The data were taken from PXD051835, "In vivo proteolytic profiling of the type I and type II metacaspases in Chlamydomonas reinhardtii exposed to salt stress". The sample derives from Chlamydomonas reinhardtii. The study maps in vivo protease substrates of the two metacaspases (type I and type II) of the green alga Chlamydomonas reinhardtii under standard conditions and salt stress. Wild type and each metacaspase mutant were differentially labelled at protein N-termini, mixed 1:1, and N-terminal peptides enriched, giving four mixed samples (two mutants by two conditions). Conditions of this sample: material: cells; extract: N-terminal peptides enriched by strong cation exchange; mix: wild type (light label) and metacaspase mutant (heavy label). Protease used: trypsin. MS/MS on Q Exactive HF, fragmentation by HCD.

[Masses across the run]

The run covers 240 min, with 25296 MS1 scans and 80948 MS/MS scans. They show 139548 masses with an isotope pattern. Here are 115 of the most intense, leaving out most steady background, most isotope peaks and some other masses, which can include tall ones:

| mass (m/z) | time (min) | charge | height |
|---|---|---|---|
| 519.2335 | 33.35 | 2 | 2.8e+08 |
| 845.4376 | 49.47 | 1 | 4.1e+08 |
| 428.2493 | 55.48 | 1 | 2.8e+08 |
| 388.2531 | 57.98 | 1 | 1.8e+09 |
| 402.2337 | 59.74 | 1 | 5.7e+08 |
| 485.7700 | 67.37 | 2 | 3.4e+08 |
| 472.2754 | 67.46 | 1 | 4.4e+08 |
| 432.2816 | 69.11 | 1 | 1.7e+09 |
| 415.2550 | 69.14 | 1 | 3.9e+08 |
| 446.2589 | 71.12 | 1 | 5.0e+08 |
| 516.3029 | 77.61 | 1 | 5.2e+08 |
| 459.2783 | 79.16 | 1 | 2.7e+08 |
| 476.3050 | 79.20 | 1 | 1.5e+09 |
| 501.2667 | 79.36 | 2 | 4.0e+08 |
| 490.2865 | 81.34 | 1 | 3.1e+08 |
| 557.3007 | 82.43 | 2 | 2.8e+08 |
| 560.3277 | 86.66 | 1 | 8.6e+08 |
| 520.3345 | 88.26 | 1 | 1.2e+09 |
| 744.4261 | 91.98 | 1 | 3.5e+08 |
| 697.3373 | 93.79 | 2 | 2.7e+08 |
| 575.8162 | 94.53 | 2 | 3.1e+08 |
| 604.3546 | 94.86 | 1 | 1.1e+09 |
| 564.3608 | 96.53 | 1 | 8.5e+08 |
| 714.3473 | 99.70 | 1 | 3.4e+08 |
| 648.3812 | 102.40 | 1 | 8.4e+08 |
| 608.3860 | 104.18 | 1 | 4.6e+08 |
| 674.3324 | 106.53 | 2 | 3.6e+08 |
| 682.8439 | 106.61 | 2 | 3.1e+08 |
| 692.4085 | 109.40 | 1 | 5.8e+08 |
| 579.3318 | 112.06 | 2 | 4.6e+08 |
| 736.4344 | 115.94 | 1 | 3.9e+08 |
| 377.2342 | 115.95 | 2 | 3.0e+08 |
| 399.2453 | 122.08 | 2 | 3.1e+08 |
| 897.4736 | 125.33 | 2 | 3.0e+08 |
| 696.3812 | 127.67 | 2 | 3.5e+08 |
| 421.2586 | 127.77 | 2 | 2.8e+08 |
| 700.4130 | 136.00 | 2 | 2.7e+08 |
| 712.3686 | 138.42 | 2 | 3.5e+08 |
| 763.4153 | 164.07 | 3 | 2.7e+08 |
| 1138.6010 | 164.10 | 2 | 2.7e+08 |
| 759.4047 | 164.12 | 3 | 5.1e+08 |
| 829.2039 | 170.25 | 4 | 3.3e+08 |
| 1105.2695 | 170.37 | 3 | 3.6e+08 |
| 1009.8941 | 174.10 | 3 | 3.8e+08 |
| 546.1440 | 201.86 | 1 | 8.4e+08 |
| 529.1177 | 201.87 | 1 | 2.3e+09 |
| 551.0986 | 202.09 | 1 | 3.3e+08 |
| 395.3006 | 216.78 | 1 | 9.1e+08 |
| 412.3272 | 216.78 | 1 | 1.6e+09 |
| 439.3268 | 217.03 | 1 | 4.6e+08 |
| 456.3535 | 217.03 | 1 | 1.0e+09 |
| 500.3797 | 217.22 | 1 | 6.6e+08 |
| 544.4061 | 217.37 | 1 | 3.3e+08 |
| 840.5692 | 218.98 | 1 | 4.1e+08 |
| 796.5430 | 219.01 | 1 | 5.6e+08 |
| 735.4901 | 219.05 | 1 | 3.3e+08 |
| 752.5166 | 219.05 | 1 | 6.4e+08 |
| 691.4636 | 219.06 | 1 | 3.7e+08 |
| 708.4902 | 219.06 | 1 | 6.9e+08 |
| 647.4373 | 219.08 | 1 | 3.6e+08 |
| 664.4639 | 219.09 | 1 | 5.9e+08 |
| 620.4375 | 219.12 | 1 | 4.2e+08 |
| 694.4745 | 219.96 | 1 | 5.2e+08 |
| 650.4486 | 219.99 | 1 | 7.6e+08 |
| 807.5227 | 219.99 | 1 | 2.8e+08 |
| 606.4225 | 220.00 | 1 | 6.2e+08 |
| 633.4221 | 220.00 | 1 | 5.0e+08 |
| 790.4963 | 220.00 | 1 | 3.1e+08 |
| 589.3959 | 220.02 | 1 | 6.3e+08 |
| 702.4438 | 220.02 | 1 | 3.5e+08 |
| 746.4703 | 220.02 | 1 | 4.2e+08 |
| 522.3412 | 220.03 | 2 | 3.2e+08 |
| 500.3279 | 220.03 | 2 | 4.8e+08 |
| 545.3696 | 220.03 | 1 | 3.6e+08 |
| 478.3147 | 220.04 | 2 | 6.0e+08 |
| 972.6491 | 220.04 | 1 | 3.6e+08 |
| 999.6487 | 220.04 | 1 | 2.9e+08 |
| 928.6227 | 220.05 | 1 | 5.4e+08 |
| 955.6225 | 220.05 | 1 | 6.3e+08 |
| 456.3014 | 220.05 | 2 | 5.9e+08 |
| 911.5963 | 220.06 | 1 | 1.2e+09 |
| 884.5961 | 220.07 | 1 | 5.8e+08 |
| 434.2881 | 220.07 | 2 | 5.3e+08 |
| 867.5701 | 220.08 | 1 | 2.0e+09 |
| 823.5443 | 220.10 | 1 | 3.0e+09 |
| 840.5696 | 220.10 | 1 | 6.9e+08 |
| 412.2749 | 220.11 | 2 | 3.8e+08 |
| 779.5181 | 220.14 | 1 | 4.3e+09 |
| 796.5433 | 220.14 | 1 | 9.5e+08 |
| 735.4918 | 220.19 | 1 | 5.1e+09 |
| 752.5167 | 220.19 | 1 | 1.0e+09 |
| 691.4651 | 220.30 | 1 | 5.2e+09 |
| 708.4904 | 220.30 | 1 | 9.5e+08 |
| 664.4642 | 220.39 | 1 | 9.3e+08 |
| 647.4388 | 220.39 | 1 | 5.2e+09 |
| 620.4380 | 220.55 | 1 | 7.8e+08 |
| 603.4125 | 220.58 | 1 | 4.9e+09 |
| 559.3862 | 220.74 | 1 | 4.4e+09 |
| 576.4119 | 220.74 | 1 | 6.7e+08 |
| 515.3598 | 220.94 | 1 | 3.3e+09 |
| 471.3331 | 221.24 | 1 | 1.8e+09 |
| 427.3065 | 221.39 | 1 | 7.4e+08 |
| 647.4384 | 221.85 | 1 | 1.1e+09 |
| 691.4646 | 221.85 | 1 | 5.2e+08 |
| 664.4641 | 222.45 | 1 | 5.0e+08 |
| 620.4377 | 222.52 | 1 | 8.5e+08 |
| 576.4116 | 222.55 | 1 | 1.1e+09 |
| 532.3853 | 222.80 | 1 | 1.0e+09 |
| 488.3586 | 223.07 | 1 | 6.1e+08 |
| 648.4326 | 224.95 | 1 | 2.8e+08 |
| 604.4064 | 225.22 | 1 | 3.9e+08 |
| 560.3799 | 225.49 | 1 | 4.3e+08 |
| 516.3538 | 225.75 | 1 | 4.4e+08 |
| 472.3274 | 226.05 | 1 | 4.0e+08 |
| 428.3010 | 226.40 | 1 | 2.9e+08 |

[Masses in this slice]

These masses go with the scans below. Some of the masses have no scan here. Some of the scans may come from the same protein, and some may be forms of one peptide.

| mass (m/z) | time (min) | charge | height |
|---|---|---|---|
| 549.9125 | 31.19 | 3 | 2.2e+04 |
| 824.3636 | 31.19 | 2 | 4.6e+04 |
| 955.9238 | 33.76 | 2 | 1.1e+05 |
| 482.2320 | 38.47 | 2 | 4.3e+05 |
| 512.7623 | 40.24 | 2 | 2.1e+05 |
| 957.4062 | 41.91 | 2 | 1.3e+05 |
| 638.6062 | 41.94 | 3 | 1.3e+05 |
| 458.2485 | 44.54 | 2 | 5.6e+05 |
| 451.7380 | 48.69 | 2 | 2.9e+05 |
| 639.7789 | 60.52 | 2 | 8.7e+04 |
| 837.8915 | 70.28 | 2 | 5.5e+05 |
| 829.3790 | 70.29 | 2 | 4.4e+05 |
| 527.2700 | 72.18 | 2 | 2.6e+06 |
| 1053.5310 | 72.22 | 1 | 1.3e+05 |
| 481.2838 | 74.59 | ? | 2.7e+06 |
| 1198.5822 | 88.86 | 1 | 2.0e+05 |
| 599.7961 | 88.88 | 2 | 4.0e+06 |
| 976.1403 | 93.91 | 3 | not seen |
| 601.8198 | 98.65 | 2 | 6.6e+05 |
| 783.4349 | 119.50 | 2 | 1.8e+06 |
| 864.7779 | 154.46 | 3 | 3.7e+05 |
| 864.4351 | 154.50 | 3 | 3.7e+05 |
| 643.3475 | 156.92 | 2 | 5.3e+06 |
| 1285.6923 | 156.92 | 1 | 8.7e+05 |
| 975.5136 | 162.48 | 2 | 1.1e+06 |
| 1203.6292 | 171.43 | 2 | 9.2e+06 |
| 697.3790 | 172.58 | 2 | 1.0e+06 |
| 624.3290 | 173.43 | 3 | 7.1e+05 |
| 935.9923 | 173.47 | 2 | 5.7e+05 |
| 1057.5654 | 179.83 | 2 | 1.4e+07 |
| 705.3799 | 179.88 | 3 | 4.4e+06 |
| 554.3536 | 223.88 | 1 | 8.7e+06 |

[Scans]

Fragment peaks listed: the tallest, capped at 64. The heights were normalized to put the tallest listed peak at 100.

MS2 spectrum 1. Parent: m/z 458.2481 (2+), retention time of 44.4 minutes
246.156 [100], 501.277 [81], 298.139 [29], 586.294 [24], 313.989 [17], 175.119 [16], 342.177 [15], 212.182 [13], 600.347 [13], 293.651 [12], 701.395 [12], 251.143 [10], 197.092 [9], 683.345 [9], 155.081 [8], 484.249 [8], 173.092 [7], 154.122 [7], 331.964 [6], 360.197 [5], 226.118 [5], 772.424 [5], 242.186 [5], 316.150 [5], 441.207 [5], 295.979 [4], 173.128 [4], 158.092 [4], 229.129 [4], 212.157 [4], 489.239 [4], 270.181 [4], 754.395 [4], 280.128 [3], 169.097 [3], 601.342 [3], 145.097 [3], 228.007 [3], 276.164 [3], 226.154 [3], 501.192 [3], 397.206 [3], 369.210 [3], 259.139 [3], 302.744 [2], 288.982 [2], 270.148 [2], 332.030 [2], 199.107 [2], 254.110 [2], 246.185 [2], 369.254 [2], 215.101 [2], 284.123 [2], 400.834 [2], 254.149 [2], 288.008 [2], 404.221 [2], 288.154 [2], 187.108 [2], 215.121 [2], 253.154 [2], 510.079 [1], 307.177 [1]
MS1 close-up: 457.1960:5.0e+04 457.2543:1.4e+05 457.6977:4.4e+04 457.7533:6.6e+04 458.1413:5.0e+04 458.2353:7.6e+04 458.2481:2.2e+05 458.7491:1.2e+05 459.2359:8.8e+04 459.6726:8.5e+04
Identified fragments: 175.119 y1, 276.164 y2, 404.221 y3, 501.277 y4, 251.143 y4(2+), 600.347 y5, 701.395 y6, 772.424 y7, 215.101 b2, 316.150 b3, 158.092 y1-NH3, 259.139 y2-NH3, 484.249 y4-NH3, 197.092 b2-H2O, 298.139 b3-H2O, 397.206 b4-H2O, 187.108 a2, 288.154 a3, 369.210 ATVP internal
Call: (ac)-TATVPQTR, probability 0.99

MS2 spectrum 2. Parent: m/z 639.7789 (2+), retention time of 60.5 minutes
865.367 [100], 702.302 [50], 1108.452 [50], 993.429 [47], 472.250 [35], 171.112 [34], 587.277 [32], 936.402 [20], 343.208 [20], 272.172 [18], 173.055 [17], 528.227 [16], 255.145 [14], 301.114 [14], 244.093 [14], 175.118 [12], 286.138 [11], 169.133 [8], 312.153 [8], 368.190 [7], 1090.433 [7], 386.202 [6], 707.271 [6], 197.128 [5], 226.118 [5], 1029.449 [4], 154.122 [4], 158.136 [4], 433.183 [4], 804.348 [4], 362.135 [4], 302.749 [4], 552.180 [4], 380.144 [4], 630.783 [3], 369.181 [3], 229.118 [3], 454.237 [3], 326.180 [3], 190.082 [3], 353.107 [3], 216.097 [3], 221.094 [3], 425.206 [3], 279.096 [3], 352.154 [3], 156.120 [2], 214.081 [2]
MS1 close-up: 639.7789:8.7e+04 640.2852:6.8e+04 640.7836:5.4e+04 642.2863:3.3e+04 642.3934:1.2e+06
Identified fragments: 175.118 y1, 272.172 y2, 343.208 y3, 472.250 y4, 587.277 y5, 702.302 y6, 865.367 y7, 433.183 y7(2+), 936.402 y8, 993.429 y9, 1108.452 y10, 171.112 b2, 286.138 b3, 255.145 y2-NH3, 326.180 y3-NH3, 454.237 y4-H2O, 1090.433 y10-H2O, 173.055 DG internal, 229.118 LD internal, 244.093 DGA internal, 279.096 YD internal
Call: GLDGAYDDEAPR, probability 0.99

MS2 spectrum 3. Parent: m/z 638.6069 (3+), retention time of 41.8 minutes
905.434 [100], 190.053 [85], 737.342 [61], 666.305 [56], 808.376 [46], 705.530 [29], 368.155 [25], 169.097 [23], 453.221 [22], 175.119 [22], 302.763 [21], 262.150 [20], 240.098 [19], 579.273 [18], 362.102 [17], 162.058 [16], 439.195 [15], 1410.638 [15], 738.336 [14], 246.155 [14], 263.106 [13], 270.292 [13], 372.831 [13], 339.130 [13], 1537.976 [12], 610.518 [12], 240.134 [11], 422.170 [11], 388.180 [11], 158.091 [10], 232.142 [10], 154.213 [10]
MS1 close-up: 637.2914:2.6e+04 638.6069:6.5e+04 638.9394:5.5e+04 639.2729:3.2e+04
Identified fragments: 175.119 y1, 262.150 y2, 579.273 y5, 666.305 y6, 737.342 y7, 808.376 y8, 905.434 y9, 453.221 y9(2+), 190.053 b1, 362.102 b3, 158.091 y1-NH3, 162.058 a1, 169.097 PA internal, 240.134 PAA internal
Call: (ac)-M(ox)DGPSTSSSTPAASTSESR, probability 0.99

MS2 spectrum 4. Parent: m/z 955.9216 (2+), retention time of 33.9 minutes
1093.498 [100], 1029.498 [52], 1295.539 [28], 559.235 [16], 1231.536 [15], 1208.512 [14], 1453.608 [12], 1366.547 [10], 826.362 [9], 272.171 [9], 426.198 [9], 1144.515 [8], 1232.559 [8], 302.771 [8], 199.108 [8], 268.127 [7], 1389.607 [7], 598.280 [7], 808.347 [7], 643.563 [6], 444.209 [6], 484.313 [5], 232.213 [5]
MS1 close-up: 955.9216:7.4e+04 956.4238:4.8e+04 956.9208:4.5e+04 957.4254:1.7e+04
Identified fragments: 272.171 y2, 808.347 y7, 1093.498 y10, 1208.512 y11, 1295.539 y12, 1453.608 y14, 826.362 y16(2+), 1144.515 y11-CH4SO, 1389.607 y14-CH4SO, 598.280 b7-H2O, 199.108 PT internal, 444.209 PTSAS internal, 559.235 PTSASD internal
Call: ATSPTSASDPSTSSTNM(ox)PR, probability 0.90

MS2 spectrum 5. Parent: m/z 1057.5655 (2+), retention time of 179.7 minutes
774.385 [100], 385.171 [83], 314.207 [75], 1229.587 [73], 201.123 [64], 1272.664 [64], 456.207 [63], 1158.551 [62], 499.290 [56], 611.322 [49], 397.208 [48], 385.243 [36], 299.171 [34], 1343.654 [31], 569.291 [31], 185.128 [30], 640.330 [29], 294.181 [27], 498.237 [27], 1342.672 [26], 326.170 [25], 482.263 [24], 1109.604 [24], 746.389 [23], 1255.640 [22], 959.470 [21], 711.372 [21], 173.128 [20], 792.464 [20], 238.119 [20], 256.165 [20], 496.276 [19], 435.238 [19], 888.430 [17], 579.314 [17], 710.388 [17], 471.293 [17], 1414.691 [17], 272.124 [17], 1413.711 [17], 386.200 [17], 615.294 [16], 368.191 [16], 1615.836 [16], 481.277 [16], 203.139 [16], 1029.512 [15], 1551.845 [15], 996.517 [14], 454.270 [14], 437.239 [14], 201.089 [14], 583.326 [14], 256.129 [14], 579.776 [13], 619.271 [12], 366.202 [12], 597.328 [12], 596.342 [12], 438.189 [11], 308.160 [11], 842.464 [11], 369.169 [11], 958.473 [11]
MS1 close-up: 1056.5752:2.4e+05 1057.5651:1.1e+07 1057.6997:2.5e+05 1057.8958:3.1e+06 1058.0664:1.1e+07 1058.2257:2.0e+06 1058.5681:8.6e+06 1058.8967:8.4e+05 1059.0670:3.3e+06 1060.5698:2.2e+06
Identified fragments: 203.139 y2, 842.464 y9, 1615.836 y16, 201.123 b2, 314.207 b3, 385.243 b4, 499.290 b5, 596.342 b6, 792.464 b8, 996.517 b10, 1109.604 b11, 1272.664 b12, 185.128 y2-H2O, 256.165 y3-H2O, 1551.845 y16-CH4SO, 481.277 b5-H2O, 482.263 b5-NH3, 579.314 b6-NH3, 1255.640 b12-NH3, 173.128 a2, 471.293 a5, 238.119 PSA-H2O internal, 256.129 PSA internal, 272.124 AEA internal, 294.181 PPV internal, 299.171 IAN internal, 385.171 PSAE internal, 456.207 PSAEA internal, 498.237 PPVGM(ox) internal, 569.291 PSAEAL internal, 611.322 PPVGM(ox)I internal
Call: SLIANPPVGM(ox)IYPSAEALAAL, probability 0.99

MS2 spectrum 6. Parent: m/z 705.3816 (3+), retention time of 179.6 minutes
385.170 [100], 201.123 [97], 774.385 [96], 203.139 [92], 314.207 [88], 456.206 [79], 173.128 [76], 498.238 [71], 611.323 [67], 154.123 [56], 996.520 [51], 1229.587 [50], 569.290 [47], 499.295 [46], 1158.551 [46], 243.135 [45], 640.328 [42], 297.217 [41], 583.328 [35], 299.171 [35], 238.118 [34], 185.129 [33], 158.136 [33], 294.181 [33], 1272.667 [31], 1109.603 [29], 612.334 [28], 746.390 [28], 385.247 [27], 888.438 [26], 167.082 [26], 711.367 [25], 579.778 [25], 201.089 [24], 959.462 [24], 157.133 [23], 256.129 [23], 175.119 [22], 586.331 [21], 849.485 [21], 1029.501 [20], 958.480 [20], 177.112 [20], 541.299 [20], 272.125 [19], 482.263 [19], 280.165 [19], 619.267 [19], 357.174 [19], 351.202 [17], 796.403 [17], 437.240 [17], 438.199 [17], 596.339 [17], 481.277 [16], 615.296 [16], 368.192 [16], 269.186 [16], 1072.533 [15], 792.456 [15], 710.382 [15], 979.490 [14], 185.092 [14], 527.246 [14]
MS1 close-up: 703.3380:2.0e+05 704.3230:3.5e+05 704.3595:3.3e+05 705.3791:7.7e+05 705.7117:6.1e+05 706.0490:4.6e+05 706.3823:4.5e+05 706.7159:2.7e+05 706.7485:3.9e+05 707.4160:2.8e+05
Same neutral mass as scan 5, in a different charge state and at about the same time. Shared peaks include scan 5's b4, b5, b6, b8, b10, b11, b12 and y2.
Identified fragments: 203.139 y2, 201.123 b2, 314.207 b3, 385.247 b4, 499.295 b5, 596.339 b6, 792.456 b8, 849.485 b9, 996.520 b10, 1109.603 b11, 1272.667 b12, 185.129 y2-H2O, 481.277 b5-H2O, 482.263 b5-NH3, 979.490 b10-NH3, 173.128 a2, 238.118 PSA-H2O internal, 256.129 PSA internal, 272.125 AEA internal, 294.181 PPV internal, 299.171 IAN internal, 351.202 PPVG internal, 385.170 PSAE internal, 456.206 PSAEA internal, 498.238 PPVGM(ox) internal, 569.290 PSAEAL internal, 611.323 PPVGM(ox)I internal
Call: SLIANPPVGM(ox)IYPSAEALAAL, probability 0.99

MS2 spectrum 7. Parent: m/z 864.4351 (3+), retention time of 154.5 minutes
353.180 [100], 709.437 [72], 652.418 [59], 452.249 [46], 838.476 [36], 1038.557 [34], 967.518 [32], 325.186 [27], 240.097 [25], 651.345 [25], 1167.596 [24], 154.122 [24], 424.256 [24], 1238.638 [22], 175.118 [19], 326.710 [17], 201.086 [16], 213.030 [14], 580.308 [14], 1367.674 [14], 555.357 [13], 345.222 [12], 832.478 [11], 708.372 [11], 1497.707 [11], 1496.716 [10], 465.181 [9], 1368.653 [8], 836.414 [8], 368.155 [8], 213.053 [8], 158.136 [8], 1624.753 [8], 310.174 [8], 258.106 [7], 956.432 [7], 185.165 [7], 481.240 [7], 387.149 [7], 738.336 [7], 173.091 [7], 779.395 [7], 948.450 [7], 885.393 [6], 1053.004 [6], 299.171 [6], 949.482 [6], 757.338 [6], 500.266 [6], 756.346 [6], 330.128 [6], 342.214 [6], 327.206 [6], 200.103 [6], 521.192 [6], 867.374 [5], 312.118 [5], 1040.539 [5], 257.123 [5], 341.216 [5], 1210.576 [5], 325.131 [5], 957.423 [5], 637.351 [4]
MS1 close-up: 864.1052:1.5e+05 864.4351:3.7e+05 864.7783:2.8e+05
Identified fragments: 175.118 y1, 345.222 y3, 555.357 y5, 652.418 y6, 326.710 y6(2+), 709.437 y7, 838.476 y8, 1038.557 y10, 1167.596 y11, 1238.638 y12, 1367.674 y13, 1496.716 y14, 258.106 b2, 967.518 b10, 1624.753 b16, 1053.004 y21-NH3(2+), 240.097 b2-H2O, 353.180 b3-H2O, 452.249 b4-H2O, 580.308 b5-H2O, 651.345 b6-H2O, 708.372 b7-H2O, 779.395 b8-H2O, 836.414 b9-H2O, 173.091 EA-CO internal, 200.103 QA internal, 201.086 EA internal, 257.123 QAG internal, 299.171 VQA internal, 312.118 EEA-H2O internal, 330.128 EEA internal, 341.216 QLV internal, 387.149 QEE internal
Call: Q(deam)QLVQAGAGIQEEAEAEEGPPLGLR, probability 0.85; or QQLVQAGAGIQEEAEAEEGPPLGLR with an M+1 precursor, probability 0.10
The extra dalton could be deamidation or an isotope peak.

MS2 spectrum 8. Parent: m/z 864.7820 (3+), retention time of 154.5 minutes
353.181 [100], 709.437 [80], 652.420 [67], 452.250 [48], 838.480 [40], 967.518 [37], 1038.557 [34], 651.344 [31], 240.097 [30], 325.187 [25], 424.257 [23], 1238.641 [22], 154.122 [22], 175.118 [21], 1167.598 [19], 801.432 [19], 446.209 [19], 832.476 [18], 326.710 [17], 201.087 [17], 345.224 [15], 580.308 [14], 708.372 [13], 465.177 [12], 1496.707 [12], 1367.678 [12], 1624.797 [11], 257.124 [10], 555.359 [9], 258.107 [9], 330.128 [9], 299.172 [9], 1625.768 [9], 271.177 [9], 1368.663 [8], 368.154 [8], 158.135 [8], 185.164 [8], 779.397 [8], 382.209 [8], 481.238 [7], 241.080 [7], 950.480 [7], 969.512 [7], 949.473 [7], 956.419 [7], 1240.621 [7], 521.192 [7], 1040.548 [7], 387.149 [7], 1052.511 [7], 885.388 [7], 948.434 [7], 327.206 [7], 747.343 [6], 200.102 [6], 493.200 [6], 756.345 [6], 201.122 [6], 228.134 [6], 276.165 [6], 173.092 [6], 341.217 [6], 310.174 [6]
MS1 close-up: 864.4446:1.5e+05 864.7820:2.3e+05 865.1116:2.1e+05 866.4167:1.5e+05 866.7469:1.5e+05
Identified fragments: 175.118 y1, 345.224 y3, 555.359 y5, 652.420 y6, 326.710 y6(2+), 709.437 y7, 838.480 y8, 1038.557 y10, 1167.598 y11, 1238.641 y12, 1367.678 y13, 1496.707 y14, 258.107 b2, 967.518 b10, 1624.797 b16, 271.177 y2-NH3, 1052.511 y21-H2O(2+), 240.097 b2-H2O, 241.080 b2-NH3, 353.181 b3-H2O, 452.250 b4-H2O, 580.308 b5-H2O, 651.344 b6-H2O, 708.372 b7-H2O, 779.397 b8-H2O, 950.480 b10-NH3, 173.092 EA-CO internal, 200.102 QA internal, 201.087 EA internal, 228.134 VQ internal, 257.124 QAG internal, 299.172 VQA internal, 330.128 EEA internal, 341.217 QLV internal, 387.149 QEE internal
Call: Q(deam)QLVQAGAGIQEEAEAEEGPPLGLR with an M+1 precursor, probability 0.55; or QQLVQAGAGIQEEAEAEEGPPLGLR with an M+2 precursor, probability 0.30
The extra dalton could be deamidation or an isotope peak.

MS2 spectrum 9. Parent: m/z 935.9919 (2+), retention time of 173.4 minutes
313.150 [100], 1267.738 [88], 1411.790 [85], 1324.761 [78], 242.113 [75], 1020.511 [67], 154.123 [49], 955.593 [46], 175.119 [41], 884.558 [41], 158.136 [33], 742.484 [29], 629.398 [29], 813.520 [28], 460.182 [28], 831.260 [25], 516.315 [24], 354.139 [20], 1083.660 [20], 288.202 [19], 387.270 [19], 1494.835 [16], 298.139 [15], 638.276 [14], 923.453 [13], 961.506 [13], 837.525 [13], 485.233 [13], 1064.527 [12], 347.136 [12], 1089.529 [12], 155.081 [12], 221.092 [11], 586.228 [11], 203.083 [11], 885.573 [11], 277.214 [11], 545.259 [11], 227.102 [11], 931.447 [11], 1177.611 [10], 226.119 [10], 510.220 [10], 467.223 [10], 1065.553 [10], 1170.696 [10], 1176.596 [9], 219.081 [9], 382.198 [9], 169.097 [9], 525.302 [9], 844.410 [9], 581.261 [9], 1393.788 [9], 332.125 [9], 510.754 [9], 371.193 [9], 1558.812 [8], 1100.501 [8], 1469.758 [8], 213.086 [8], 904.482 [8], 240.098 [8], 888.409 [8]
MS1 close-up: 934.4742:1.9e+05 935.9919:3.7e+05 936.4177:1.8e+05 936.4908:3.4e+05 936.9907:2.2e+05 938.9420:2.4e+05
Identified fragments: 175.119 y1, 288.202 y2, 387.270 y3, 516.315 y4, 629.398 y5, 742.484 y6, 813.520 y7, 884.558 y8, 955.593 y9, 1083.660 y10, 1170.696 y11, 1267.738 y12, 1324.761 y13, 1411.790 y14, 1558.812 y15, 242.113 b2, 313.150 b3, 460.182 b4, 1393.788 y14-H2O, 1494.835 y15-CH4SO, 586.228 b6-H2O, 155.081 GP internal, 219.081 AM(ox) internal, 347.136 QAM(ox) internal
Call: (ac)-AQAM(ox)SGPSQAAALLEVLR, probability 0.99

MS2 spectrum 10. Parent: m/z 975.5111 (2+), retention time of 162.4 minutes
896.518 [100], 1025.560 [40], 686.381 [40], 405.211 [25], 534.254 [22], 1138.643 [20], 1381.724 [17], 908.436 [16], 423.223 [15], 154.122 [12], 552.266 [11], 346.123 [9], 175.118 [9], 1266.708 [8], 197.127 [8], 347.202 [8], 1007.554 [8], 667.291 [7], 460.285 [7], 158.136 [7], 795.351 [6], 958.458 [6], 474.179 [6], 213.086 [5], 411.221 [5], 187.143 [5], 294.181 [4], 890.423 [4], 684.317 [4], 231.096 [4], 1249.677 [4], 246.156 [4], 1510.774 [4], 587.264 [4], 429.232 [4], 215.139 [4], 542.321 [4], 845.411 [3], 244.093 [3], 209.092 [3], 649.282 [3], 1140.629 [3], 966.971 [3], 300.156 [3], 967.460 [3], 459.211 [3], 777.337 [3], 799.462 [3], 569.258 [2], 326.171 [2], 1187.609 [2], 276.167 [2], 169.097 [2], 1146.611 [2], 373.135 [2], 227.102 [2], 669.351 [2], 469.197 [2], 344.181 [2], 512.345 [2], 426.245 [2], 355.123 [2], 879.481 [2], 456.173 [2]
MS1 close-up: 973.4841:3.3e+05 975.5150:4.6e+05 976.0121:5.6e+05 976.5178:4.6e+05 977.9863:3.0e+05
Identified fragments: 175.118 y1, 246.156 y2, 347.202 y3, 460.285 y4, 686.381 y6, 799.462 y7, 896.518 y8, 1025.560 y9, 1138.643 y10, 1266.708 y11, 1381.724 y12, 1510.774 y13, 684.317 b6, 669.351 y6-NH3, 1007.554 y9-H2O, 1249.677 y11-NH3, 209.092 b2-NH3, 423.223 b4-NH3, 552.266 b5-NH3, 667.291 b6-NH3, 795.351 b7-NH3, 908.436 b8-NH3, 187.143 LT-CO internal, 197.127 LT-H2O internal, 213.086 TE-H2O internal, 215.139 LT internal, 227.102 EP internal, 231.096 TE internal, 244.093 DQ internal, 326.171 LTE-H2O internal, 344.181 LTE internal, 346.123 TED internal, 355.123 EDQ-H2O internal, 373.135 EDQ internal, 474.179 TEDQ internal
Call: QPLTEDQLEPLPELTAR, probability 0.99

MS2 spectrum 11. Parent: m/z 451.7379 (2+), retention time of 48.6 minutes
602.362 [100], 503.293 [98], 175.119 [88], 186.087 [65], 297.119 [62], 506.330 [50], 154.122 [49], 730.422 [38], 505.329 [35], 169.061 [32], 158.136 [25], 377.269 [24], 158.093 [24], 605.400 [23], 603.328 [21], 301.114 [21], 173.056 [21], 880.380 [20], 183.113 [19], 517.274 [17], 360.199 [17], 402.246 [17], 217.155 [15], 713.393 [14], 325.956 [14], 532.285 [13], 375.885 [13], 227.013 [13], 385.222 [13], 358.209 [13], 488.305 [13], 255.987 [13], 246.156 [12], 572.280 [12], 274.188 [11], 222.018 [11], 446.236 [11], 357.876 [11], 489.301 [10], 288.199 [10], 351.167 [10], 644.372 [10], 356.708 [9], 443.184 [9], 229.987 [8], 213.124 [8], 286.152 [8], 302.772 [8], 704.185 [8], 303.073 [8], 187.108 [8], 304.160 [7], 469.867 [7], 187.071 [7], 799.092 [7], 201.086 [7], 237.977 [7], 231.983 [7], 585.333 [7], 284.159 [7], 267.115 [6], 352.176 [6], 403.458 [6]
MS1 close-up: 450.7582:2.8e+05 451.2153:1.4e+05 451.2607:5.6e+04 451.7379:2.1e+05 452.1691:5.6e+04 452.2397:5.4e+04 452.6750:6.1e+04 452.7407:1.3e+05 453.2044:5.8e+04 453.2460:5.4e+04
Identified fragments: none
Call: no confident match

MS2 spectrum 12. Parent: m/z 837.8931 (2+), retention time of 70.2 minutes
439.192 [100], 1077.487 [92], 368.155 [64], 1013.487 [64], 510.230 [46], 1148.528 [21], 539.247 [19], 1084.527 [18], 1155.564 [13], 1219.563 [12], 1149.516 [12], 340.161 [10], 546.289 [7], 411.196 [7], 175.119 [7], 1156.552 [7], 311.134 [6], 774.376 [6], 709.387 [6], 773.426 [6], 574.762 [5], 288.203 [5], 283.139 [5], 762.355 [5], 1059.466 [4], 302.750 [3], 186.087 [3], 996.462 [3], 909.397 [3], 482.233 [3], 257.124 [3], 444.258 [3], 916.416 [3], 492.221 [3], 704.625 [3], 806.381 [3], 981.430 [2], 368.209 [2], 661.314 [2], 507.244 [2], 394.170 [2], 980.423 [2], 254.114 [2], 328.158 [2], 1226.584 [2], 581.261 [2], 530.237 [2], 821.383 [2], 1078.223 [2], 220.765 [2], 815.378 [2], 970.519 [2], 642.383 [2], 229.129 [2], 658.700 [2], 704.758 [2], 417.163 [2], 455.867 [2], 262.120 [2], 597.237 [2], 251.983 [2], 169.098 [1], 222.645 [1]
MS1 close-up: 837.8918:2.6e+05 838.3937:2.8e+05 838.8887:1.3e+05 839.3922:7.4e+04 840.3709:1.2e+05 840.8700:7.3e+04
Identified fragments: 175.119 y1, 288.203 y2, 546.289 y4, 661.314 y5, 762.355 y6, 909.397 y7, 980.423 y8, 1077.487 y9, 539.247 y9(2+), 1148.528 y10, 574.762 y10(2+), 1219.563 y11, 328.158 b4, 1013.487 y9-CH4SO, 1059.466 y9-H2O, 507.244 y9-CH4SO(2+), 530.237 y9-H2O(2+), 1084.527 y10-CH4SO, 1155.564 y11-CH4SO, 254.114 b3-NH3, 311.134 b4-NH3, 368.155 b5-NH3, 439.192 b6-NH3, 510.230 b7-NH3, 581.261 b8-NH3, 996.462 b12-H2O, 169.098 AP internal, 186.087 AGG internal, 257.124 AAGG internal, 981.430 y8+i
Call: QAAGGAAAPAM(ox)TDEELR, probability 0.99

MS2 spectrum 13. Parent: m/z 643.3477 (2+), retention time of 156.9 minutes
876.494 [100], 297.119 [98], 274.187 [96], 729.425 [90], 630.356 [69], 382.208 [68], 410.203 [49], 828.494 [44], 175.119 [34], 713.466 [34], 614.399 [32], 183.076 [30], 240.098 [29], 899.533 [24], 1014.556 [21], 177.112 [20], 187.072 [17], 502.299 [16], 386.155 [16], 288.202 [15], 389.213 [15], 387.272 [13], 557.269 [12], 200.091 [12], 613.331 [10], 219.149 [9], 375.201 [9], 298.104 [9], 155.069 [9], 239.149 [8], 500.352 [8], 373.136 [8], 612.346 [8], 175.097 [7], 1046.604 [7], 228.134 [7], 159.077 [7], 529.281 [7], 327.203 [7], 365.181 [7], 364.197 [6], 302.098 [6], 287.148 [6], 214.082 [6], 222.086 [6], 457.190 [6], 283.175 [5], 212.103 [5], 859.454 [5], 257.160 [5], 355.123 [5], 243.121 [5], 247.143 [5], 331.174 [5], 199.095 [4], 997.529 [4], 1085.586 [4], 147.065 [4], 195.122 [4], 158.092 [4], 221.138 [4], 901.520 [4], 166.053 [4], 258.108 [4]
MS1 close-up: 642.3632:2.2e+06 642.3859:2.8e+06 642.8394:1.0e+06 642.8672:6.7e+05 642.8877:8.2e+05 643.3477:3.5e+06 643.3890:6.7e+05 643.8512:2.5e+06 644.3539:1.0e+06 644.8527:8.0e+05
Identified fragments: 175.119 y1, 274.187 y2, 389.213 y3, 502.299 y4, 630.356 y5, 729.425 y6, 876.494 y7, 1046.604 y9, 240.098 b2, 297.119 b3, 410.203 b4, 557.269 b5, 158.092 y1-NH3, 257.160 y2-NH3, 612.346 y5-H2O, 613.331 y5-NH3, 222.086 b2-H2O, 212.103 a2, 382.208 a4, 219.149 FV-CO internal, 228.134 VQ internal, 247.143 FV internal, 375.201 FVQ internal
Call: (pyro)-QQGLFVQLDVR, probability 0.99

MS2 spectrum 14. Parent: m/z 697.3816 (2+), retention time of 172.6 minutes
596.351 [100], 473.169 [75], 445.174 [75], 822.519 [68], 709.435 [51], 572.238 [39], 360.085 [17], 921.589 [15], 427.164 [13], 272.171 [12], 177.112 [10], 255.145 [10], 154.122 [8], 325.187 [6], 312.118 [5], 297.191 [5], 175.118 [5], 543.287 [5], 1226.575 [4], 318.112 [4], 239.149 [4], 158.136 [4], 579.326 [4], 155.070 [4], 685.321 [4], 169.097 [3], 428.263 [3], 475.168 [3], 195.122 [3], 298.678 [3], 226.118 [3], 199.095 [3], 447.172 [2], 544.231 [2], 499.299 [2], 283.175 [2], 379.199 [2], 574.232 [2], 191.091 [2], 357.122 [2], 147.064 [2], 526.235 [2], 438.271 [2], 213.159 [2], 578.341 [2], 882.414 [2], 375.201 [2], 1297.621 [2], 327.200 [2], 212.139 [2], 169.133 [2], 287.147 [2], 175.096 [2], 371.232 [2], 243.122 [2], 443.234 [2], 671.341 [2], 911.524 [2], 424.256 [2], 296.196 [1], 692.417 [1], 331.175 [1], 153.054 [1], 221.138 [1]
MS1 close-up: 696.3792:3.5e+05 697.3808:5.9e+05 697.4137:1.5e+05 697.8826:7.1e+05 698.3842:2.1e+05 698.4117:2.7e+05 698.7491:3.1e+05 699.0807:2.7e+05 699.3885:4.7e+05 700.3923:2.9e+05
Identified fragments: none
Call: no peptide assigned

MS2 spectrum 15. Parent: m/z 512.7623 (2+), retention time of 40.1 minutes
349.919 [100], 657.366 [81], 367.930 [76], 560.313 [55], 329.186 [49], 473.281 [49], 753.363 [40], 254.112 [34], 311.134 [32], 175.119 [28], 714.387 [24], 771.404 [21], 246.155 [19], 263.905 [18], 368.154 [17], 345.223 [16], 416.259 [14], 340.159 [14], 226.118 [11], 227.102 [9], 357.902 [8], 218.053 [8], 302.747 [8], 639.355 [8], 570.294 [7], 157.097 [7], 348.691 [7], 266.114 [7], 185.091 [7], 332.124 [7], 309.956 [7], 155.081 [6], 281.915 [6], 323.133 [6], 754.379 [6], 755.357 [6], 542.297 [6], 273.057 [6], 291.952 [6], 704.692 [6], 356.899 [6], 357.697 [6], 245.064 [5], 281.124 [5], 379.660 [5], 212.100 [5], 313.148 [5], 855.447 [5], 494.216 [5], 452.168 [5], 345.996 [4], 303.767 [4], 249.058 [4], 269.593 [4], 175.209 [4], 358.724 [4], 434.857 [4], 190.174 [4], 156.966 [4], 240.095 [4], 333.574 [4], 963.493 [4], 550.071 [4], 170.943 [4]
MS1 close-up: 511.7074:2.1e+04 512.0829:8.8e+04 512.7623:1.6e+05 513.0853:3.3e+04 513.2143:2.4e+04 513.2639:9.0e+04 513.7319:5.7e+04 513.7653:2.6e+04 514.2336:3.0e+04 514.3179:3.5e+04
Identified fragments: 175.119 y1, 246.155 y2, 345.223 y3, 416.259 y4, 473.281 y5, 560.313 y6, 657.366 y7, 329.186 y7(2+), 714.387 y8, 357.697 y8(2+), 771.404 y9, 254.112 b3, 311.134 b4, 368.154 b5, 542.297 y6-H2O, 639.355 y7-H2O, 348.691 y8-H2O(2+), 754.379 y9-NH3, 155.081 a2, 226.118 a3, 340.159 a5, 157.097 PS-CO internal, 185.091 PS internal, 212.100 GGP internal, 313.148 PSGA internal
Call: (pyro)-QAAGGPSGAVAR, probability 0.99

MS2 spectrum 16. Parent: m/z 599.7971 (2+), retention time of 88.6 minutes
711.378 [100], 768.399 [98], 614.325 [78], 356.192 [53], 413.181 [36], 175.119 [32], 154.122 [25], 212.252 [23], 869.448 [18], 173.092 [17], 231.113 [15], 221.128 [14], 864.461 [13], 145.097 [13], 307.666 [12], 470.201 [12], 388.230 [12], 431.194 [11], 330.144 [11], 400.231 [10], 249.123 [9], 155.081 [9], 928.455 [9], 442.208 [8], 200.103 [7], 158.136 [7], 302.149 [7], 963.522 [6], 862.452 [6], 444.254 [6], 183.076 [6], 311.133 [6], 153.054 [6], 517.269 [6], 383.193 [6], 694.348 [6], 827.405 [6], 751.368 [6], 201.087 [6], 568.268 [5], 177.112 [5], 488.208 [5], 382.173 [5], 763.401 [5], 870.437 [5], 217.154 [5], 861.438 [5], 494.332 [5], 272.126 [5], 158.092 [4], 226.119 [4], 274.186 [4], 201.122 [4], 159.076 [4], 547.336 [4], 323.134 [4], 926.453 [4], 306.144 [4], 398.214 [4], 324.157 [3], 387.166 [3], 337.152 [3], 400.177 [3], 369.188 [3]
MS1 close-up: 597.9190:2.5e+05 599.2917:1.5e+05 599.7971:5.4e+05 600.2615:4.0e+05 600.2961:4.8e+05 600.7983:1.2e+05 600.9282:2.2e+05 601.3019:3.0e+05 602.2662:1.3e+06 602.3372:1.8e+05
Identified fragments: 175.119 y1, 274.186 y2, 388.230 y3, 517.269 y4, 614.325 y5, 307.666 y5(2+), 711.378 y6, 356.192 y6(2+), 768.399 y7, 869.448 y8, 183.076 b2, 330.144 b3, 431.194 b4, 488.208 b5, 158.092 y1-NH3, 694.348 y6-NH3, 751.368 y7-NH3, 413.181 b4-H2O, 470.201 b5-H2O, 155.081 a2, 302.149 a3, 159.076 TG internal, 221.128 FT-CO internal, 231.113 FT-H2O internal, 249.123 FT internal, 306.144 FTG internal, 324.157 PPE internal
Call: (pyro)-QAFTGPPENVR, probability 0.99

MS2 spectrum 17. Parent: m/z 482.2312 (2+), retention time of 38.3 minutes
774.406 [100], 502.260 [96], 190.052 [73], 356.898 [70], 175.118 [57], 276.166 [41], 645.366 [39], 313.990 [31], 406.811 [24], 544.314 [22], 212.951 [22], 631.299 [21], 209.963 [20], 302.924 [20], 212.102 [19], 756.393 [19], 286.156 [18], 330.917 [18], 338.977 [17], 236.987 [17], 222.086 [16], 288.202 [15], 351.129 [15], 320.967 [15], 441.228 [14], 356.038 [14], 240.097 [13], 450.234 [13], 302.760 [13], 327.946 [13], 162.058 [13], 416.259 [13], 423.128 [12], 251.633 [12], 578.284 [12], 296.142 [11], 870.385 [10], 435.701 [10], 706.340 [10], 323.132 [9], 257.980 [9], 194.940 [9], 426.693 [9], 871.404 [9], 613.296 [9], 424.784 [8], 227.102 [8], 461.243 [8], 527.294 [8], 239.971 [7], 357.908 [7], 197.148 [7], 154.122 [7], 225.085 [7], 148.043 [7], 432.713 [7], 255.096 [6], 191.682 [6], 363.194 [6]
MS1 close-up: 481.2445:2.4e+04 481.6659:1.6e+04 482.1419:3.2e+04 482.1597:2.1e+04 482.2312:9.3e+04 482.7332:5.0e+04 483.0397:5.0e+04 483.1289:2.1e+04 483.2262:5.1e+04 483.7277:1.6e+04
Identified fragments: 175.118 y1, 288.202 y2, 416.259 y3, 544.314 y4, 645.366 y5, 774.406 y6, 190.052 b1, 527.294 y4-NH3, 756.393 y6-H2O, 255.096 b2-CH4SO, 162.058 a1, 450.234 parent-CH4SO(2+)
Call: (ac)-M(ox)ETQQLR, probability 0.98

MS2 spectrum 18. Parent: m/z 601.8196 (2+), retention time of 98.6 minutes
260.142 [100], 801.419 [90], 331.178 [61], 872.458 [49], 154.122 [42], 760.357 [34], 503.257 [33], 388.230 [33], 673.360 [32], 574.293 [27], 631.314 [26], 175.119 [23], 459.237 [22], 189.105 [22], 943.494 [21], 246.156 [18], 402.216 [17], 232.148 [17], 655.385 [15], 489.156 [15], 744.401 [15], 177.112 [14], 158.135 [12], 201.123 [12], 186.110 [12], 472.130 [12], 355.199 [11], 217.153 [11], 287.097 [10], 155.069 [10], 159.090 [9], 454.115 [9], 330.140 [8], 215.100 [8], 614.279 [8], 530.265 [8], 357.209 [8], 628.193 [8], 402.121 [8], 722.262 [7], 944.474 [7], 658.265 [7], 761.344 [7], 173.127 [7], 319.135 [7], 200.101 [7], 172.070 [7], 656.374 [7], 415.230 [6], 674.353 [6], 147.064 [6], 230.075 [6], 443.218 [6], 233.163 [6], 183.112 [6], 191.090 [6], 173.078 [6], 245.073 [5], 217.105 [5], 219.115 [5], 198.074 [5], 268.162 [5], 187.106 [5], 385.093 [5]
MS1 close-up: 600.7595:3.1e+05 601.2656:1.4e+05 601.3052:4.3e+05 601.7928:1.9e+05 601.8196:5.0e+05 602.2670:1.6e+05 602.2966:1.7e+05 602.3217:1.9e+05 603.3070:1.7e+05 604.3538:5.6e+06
Identified fragments: 175.119 y1, 246.156 y2, 388.230 y4, 503.257 y5, 574.293 y6, 744.401 y8, 872.458 y9
Call: SRSQGIADAAAR, probability 0.95

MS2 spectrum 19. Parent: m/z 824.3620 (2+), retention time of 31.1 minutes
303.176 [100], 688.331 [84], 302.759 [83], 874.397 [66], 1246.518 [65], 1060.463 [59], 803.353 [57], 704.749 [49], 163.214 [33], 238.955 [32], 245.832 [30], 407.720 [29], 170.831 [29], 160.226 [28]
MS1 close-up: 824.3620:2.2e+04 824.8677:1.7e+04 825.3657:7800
Identified fragments: 303.176 y2, 688.331 y7, 803.353 y8, 874.397 y9, 1060.463 y11, 1246.518 y13
Call: AASATGEDAADGAAADQR, probability 0.90

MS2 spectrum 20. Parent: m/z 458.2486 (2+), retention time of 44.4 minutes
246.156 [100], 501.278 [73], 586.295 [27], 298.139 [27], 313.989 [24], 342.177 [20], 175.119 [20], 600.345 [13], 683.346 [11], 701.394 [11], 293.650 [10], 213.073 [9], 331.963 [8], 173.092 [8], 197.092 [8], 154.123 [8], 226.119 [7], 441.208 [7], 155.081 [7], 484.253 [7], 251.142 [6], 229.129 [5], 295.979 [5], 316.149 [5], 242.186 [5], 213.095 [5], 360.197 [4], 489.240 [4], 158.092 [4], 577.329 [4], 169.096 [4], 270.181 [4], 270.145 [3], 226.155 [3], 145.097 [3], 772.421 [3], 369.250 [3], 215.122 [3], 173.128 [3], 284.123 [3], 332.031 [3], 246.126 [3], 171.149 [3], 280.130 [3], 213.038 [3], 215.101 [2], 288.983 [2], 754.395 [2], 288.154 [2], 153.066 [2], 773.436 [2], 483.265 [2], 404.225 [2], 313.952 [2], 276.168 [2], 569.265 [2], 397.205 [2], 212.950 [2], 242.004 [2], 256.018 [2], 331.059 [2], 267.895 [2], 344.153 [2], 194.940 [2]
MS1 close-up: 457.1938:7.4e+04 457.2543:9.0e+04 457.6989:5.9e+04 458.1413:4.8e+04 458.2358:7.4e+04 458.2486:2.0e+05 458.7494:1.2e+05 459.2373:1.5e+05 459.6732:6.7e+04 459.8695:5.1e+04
Same precursor as scan 1 and at about the same time. The peaks in common include that scan's b3, y1, y2, y3, y4, y4(2+), y5 and y6.
Identified fragments: 175.119 y1, 276.168 y2, 404.225 y3, 501.278 y4, 251.142 y4(2+), 600.345 y5, 701.394 y6, 215.101 b2, 316.149 b3, 158.092 y1-NH3, 483.265 y4-H2O, 484.253 y4-NH3, 197.092 b2-H2O, 298.139 b3-H2O, 397.205 b4-H2O, 288.154 a3
Call: (ac)-TATVPQTR, probability 0.99

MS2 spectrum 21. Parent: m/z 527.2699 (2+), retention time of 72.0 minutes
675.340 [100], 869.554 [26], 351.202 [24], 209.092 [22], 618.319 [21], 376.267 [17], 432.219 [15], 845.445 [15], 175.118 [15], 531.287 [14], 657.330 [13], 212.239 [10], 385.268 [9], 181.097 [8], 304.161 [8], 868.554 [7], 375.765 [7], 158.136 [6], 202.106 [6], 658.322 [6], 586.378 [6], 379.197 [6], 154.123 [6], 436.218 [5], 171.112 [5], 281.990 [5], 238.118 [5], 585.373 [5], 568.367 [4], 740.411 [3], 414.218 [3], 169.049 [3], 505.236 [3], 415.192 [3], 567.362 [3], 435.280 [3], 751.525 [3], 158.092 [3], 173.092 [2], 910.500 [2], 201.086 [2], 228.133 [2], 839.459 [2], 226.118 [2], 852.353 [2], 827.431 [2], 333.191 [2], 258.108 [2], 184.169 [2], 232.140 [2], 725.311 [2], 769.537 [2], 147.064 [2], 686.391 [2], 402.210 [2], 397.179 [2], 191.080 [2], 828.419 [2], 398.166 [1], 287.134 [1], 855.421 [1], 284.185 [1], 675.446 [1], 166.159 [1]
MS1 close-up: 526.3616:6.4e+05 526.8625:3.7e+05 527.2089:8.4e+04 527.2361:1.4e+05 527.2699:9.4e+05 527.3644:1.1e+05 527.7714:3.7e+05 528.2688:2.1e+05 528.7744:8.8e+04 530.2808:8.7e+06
Identified fragments: 175.118 y1, 304.161 y2, 432.219 y3, 531.287 y4, 618.319 y5, 675.340 y6, 845.445 y8, 209.092 b2, 379.197 b4, 436.218 b5, 158.092 y1-NH3, 287.134 y2-NH3, 415.192 y3-NH3, 657.330 y6-H2O, 827.431 y8-H2O, 828.419 y8-NH3, 191.080 b2-H2O, 505.236 b6-H2O, 181.097 a2, 238.118 a3, 351.202 a4, 171.112 GL internal, 228.133 VQ internal, 258.108 QE internal
Call: (pyro)-QPGLGSVQER, probability 0.99

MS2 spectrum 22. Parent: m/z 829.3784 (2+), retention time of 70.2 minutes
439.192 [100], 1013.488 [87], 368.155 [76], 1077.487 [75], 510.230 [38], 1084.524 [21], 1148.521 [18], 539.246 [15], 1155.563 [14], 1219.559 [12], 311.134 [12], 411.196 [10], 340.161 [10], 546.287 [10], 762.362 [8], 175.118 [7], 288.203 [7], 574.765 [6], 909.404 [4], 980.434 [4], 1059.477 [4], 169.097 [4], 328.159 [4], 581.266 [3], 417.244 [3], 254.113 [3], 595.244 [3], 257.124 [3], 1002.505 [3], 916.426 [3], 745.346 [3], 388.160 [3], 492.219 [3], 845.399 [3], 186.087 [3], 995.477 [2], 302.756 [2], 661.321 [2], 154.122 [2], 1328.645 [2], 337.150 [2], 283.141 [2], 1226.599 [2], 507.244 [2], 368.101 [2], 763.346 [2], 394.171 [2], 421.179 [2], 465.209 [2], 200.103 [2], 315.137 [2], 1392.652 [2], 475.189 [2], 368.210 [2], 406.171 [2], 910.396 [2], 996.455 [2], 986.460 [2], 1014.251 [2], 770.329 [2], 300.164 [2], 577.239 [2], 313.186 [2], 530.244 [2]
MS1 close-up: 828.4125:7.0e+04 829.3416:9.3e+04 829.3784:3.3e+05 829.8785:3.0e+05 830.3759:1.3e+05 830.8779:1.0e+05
Compared with scan 12, the neutral mass is about 17.03 Da lighter. The peaks in common include scan 12's y6, y7, y8, y9, y9(2+), y10, y10(2+) and y11. Moved by the same mass: scan 12's b4 to 311.134.
Identified fragments: 175.118 y1, 288.203 y2, 417.244 y3, 546.287 y4, 762.362 y6, 909.404 y7, 980.434 y8, 1077.487 y9, 539.246 y9(2+), 1148.521 y10, 574.765 y10(2+), 1219.559 y11, 254.113 b3, 311.134 b4, 368.155 b5, 439.192 b6, 510.230 b7, 581.266 b8, 845.399 y7-CH4SO, 1013.488 y9-CH4SO, 1059.477 y9-H2O, 507.244 y9-CH4SO(2+), 530.244 y9-H2O(2+), 1084.524 y10-CH4SO, 1155.563 y11-CH4SO, 1226.599 y12-CH4SO, 421.179 b6-H2O, 492.219 b7-H2O, 283.141 a4, 340.161 a5, 411.196 a6, 169.097 AP internal, 186.087 AGG internal, 200.103 AAG internal, 257.124 AAGG internal
Call: (pyro)-QAAGGAAAPAM(ox)TDEELR, probability 0.99

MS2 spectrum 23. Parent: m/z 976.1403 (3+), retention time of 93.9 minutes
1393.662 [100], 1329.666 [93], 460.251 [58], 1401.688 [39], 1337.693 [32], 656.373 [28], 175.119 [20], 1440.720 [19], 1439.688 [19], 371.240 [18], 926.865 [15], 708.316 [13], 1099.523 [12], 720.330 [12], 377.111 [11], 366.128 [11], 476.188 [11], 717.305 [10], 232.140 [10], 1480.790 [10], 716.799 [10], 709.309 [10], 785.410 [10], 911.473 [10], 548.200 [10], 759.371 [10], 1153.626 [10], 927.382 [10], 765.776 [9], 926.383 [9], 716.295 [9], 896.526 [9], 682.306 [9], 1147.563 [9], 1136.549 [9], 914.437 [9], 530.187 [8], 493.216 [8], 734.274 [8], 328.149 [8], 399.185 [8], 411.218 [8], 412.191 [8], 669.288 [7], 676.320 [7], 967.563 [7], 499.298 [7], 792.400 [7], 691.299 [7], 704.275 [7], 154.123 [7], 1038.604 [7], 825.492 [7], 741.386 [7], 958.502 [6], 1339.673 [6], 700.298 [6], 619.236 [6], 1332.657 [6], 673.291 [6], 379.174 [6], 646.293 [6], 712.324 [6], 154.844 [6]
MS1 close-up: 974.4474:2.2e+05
Identified fragments: 175.119 y1, 460.251 y4, 656.373 y6, 785.410 y7, 1099.523 y10, 1439.688 y13, 720.330 y13(2+), 914.437 b18(2+)
Call: AGGVGM(ox)VHGLRASYDPNEGQEEPVPSTR, probability 0.55

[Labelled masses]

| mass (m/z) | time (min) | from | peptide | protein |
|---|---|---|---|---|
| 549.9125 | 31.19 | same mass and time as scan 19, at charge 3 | AASATGEDAADGAAADQR | Paladin (A0A2K3E8A8) |
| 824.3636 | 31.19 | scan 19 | AASATGEDAADGAAADQR | Paladin (A0A2K3E8A8) |
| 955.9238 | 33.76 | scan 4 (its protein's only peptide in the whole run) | ATSPTSASDPSTSSTNM(ox)PR | Phytanoyl-CoA dioxygenase (A0A2K3DJ17) (rests on one peptide) |
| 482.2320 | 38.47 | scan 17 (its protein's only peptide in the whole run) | (ac)-M(ox)ETQQLR | Uncharacterized protein (A0A2K3DGK3) (rests on one peptide) |
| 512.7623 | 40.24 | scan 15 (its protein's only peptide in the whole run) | (pyro)-QAAGGPSGAVAR | C2H2-type domain-containing protein (A0A2K3CZE6) (rests on one peptide) |
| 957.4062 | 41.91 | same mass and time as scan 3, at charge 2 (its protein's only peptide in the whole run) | (ac)-M(ox)DGPSTSSSTPAASTSESR | Uncharacterized protein (A0A2K3E7E4) (rests on one peptide) |
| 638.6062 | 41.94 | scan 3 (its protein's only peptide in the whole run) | (ac)-M(ox)DGPSTSSSTPAASTSESR | Uncharacterized protein (A0A2K3E7E4) (rests on one peptide) |
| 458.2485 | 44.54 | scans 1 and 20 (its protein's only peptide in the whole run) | (ac)-TATVPQTR | RING-type E3 ubiquitin transferase (A0A2K3DDL6) (rests on one peptide) |
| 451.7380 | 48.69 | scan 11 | unassigned | - |
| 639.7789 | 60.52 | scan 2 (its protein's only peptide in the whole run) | GLDGAYDDEAPR | Uncharacterized protein (A0A2K3D339) (rests on one peptide) |
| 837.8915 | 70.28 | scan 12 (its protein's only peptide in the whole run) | QAAGGAAAPAM(ox)TDEELR | Transcription factor 25 (A0A2K3D7J0) (rests on one peptide) |
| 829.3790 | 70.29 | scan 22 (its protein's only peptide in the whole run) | (pyro)-QAAGGAAAPAM(ox)TDEELR | Transcription factor 25 (A0A2K3D7J0) (rests on one peptide) |
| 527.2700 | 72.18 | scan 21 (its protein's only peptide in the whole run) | (pyro)-QPGLGSVQER | Uncharacterized protein (A0A2K3DYV8) (rests on one peptide) |
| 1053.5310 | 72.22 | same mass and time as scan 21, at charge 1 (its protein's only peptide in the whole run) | (pyro)-QPGLGSVQER | Uncharacterized protein (A0A2K3DYV8) (rests on one peptide) |
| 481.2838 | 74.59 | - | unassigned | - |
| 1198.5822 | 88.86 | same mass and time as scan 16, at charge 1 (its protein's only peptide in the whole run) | (pyro)-QAFTGPPENVR | Eukaryotic translation initiation factor 3 subunit C (A0A2K3DTD5) (rests on one peptide) |
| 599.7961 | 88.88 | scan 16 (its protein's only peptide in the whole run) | (pyro)-QAFTGPPENVR | Eukaryotic translation initiation factor 3 subunit C (A0A2K3DTD5) (rests on one peptide) |
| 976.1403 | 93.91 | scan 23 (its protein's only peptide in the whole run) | AGGVGM(ox)VHGLRASYDPNEGQEEPVPSTR (uncertain) | Tubby C-terminal domain-containing protein (A8J5Y5), if the peptide is right (rests on one peptide) |
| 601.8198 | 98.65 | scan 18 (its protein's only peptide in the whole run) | SRSQGIADAAAR | Translation initiation factor eIF2B subunit delta (A0A2K3D5N4) (rests on one peptide) |
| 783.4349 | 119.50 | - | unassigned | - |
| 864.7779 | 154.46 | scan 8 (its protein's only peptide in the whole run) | Q(deam)QLVQAGAGIQEEAEAEEGPPLGLR with an M+1 precursor (uncertain) | non-specific serine/threonine protein kinase (A0A2K3D697) (rests on one peptide) |
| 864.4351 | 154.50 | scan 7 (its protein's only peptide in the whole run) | Q(deam)QLVQAGAGIQEEAEAEEGPPLGLR | non-specific serine/threonine protein kinase (A0A2K3D697) (rests on one peptide) |
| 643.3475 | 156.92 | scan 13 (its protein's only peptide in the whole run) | (pyro)-QQGLFVQLDVR | Uncharacterized protein (A8I3Y8) (rests on one peptide) |
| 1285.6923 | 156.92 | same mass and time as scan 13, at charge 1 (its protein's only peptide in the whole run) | (pyro)-QQGLFVQLDVR | Uncharacterized protein (A8I3Y8) (rests on one peptide) |
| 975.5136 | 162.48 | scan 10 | QPLTEDQLEPLPELTAR | RING-type E3 ubiquitin transferase (A0A2K3DD15) |
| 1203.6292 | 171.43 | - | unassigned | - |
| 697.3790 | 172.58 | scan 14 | unassigned | - |
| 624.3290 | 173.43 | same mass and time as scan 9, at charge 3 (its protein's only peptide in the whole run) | (ac)-AQAM(ox)SGPSQAAALLEVLR | BTB domain-containing protein (A0A2K3DV16) (rests on one peptide) |
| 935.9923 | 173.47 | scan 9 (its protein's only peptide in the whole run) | (ac)-AQAM(ox)SGPSQAAALLEVLR | BTB domain-containing protein (A0A2K3DV16) (rests on one peptide) |
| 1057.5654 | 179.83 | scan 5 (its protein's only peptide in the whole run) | SLIANPPVGM(ox)IYPSAEALAAL | EF-Hand domain-containing thioredoxin (A0ABF7PHG1) (rests on one peptide) |
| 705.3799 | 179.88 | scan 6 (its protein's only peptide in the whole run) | SLIANPPVGM(ox)IYPSAEALAAL | EF-Hand domain-containing thioredoxin (A0ABF7PHG1) (rests on one peptide) |
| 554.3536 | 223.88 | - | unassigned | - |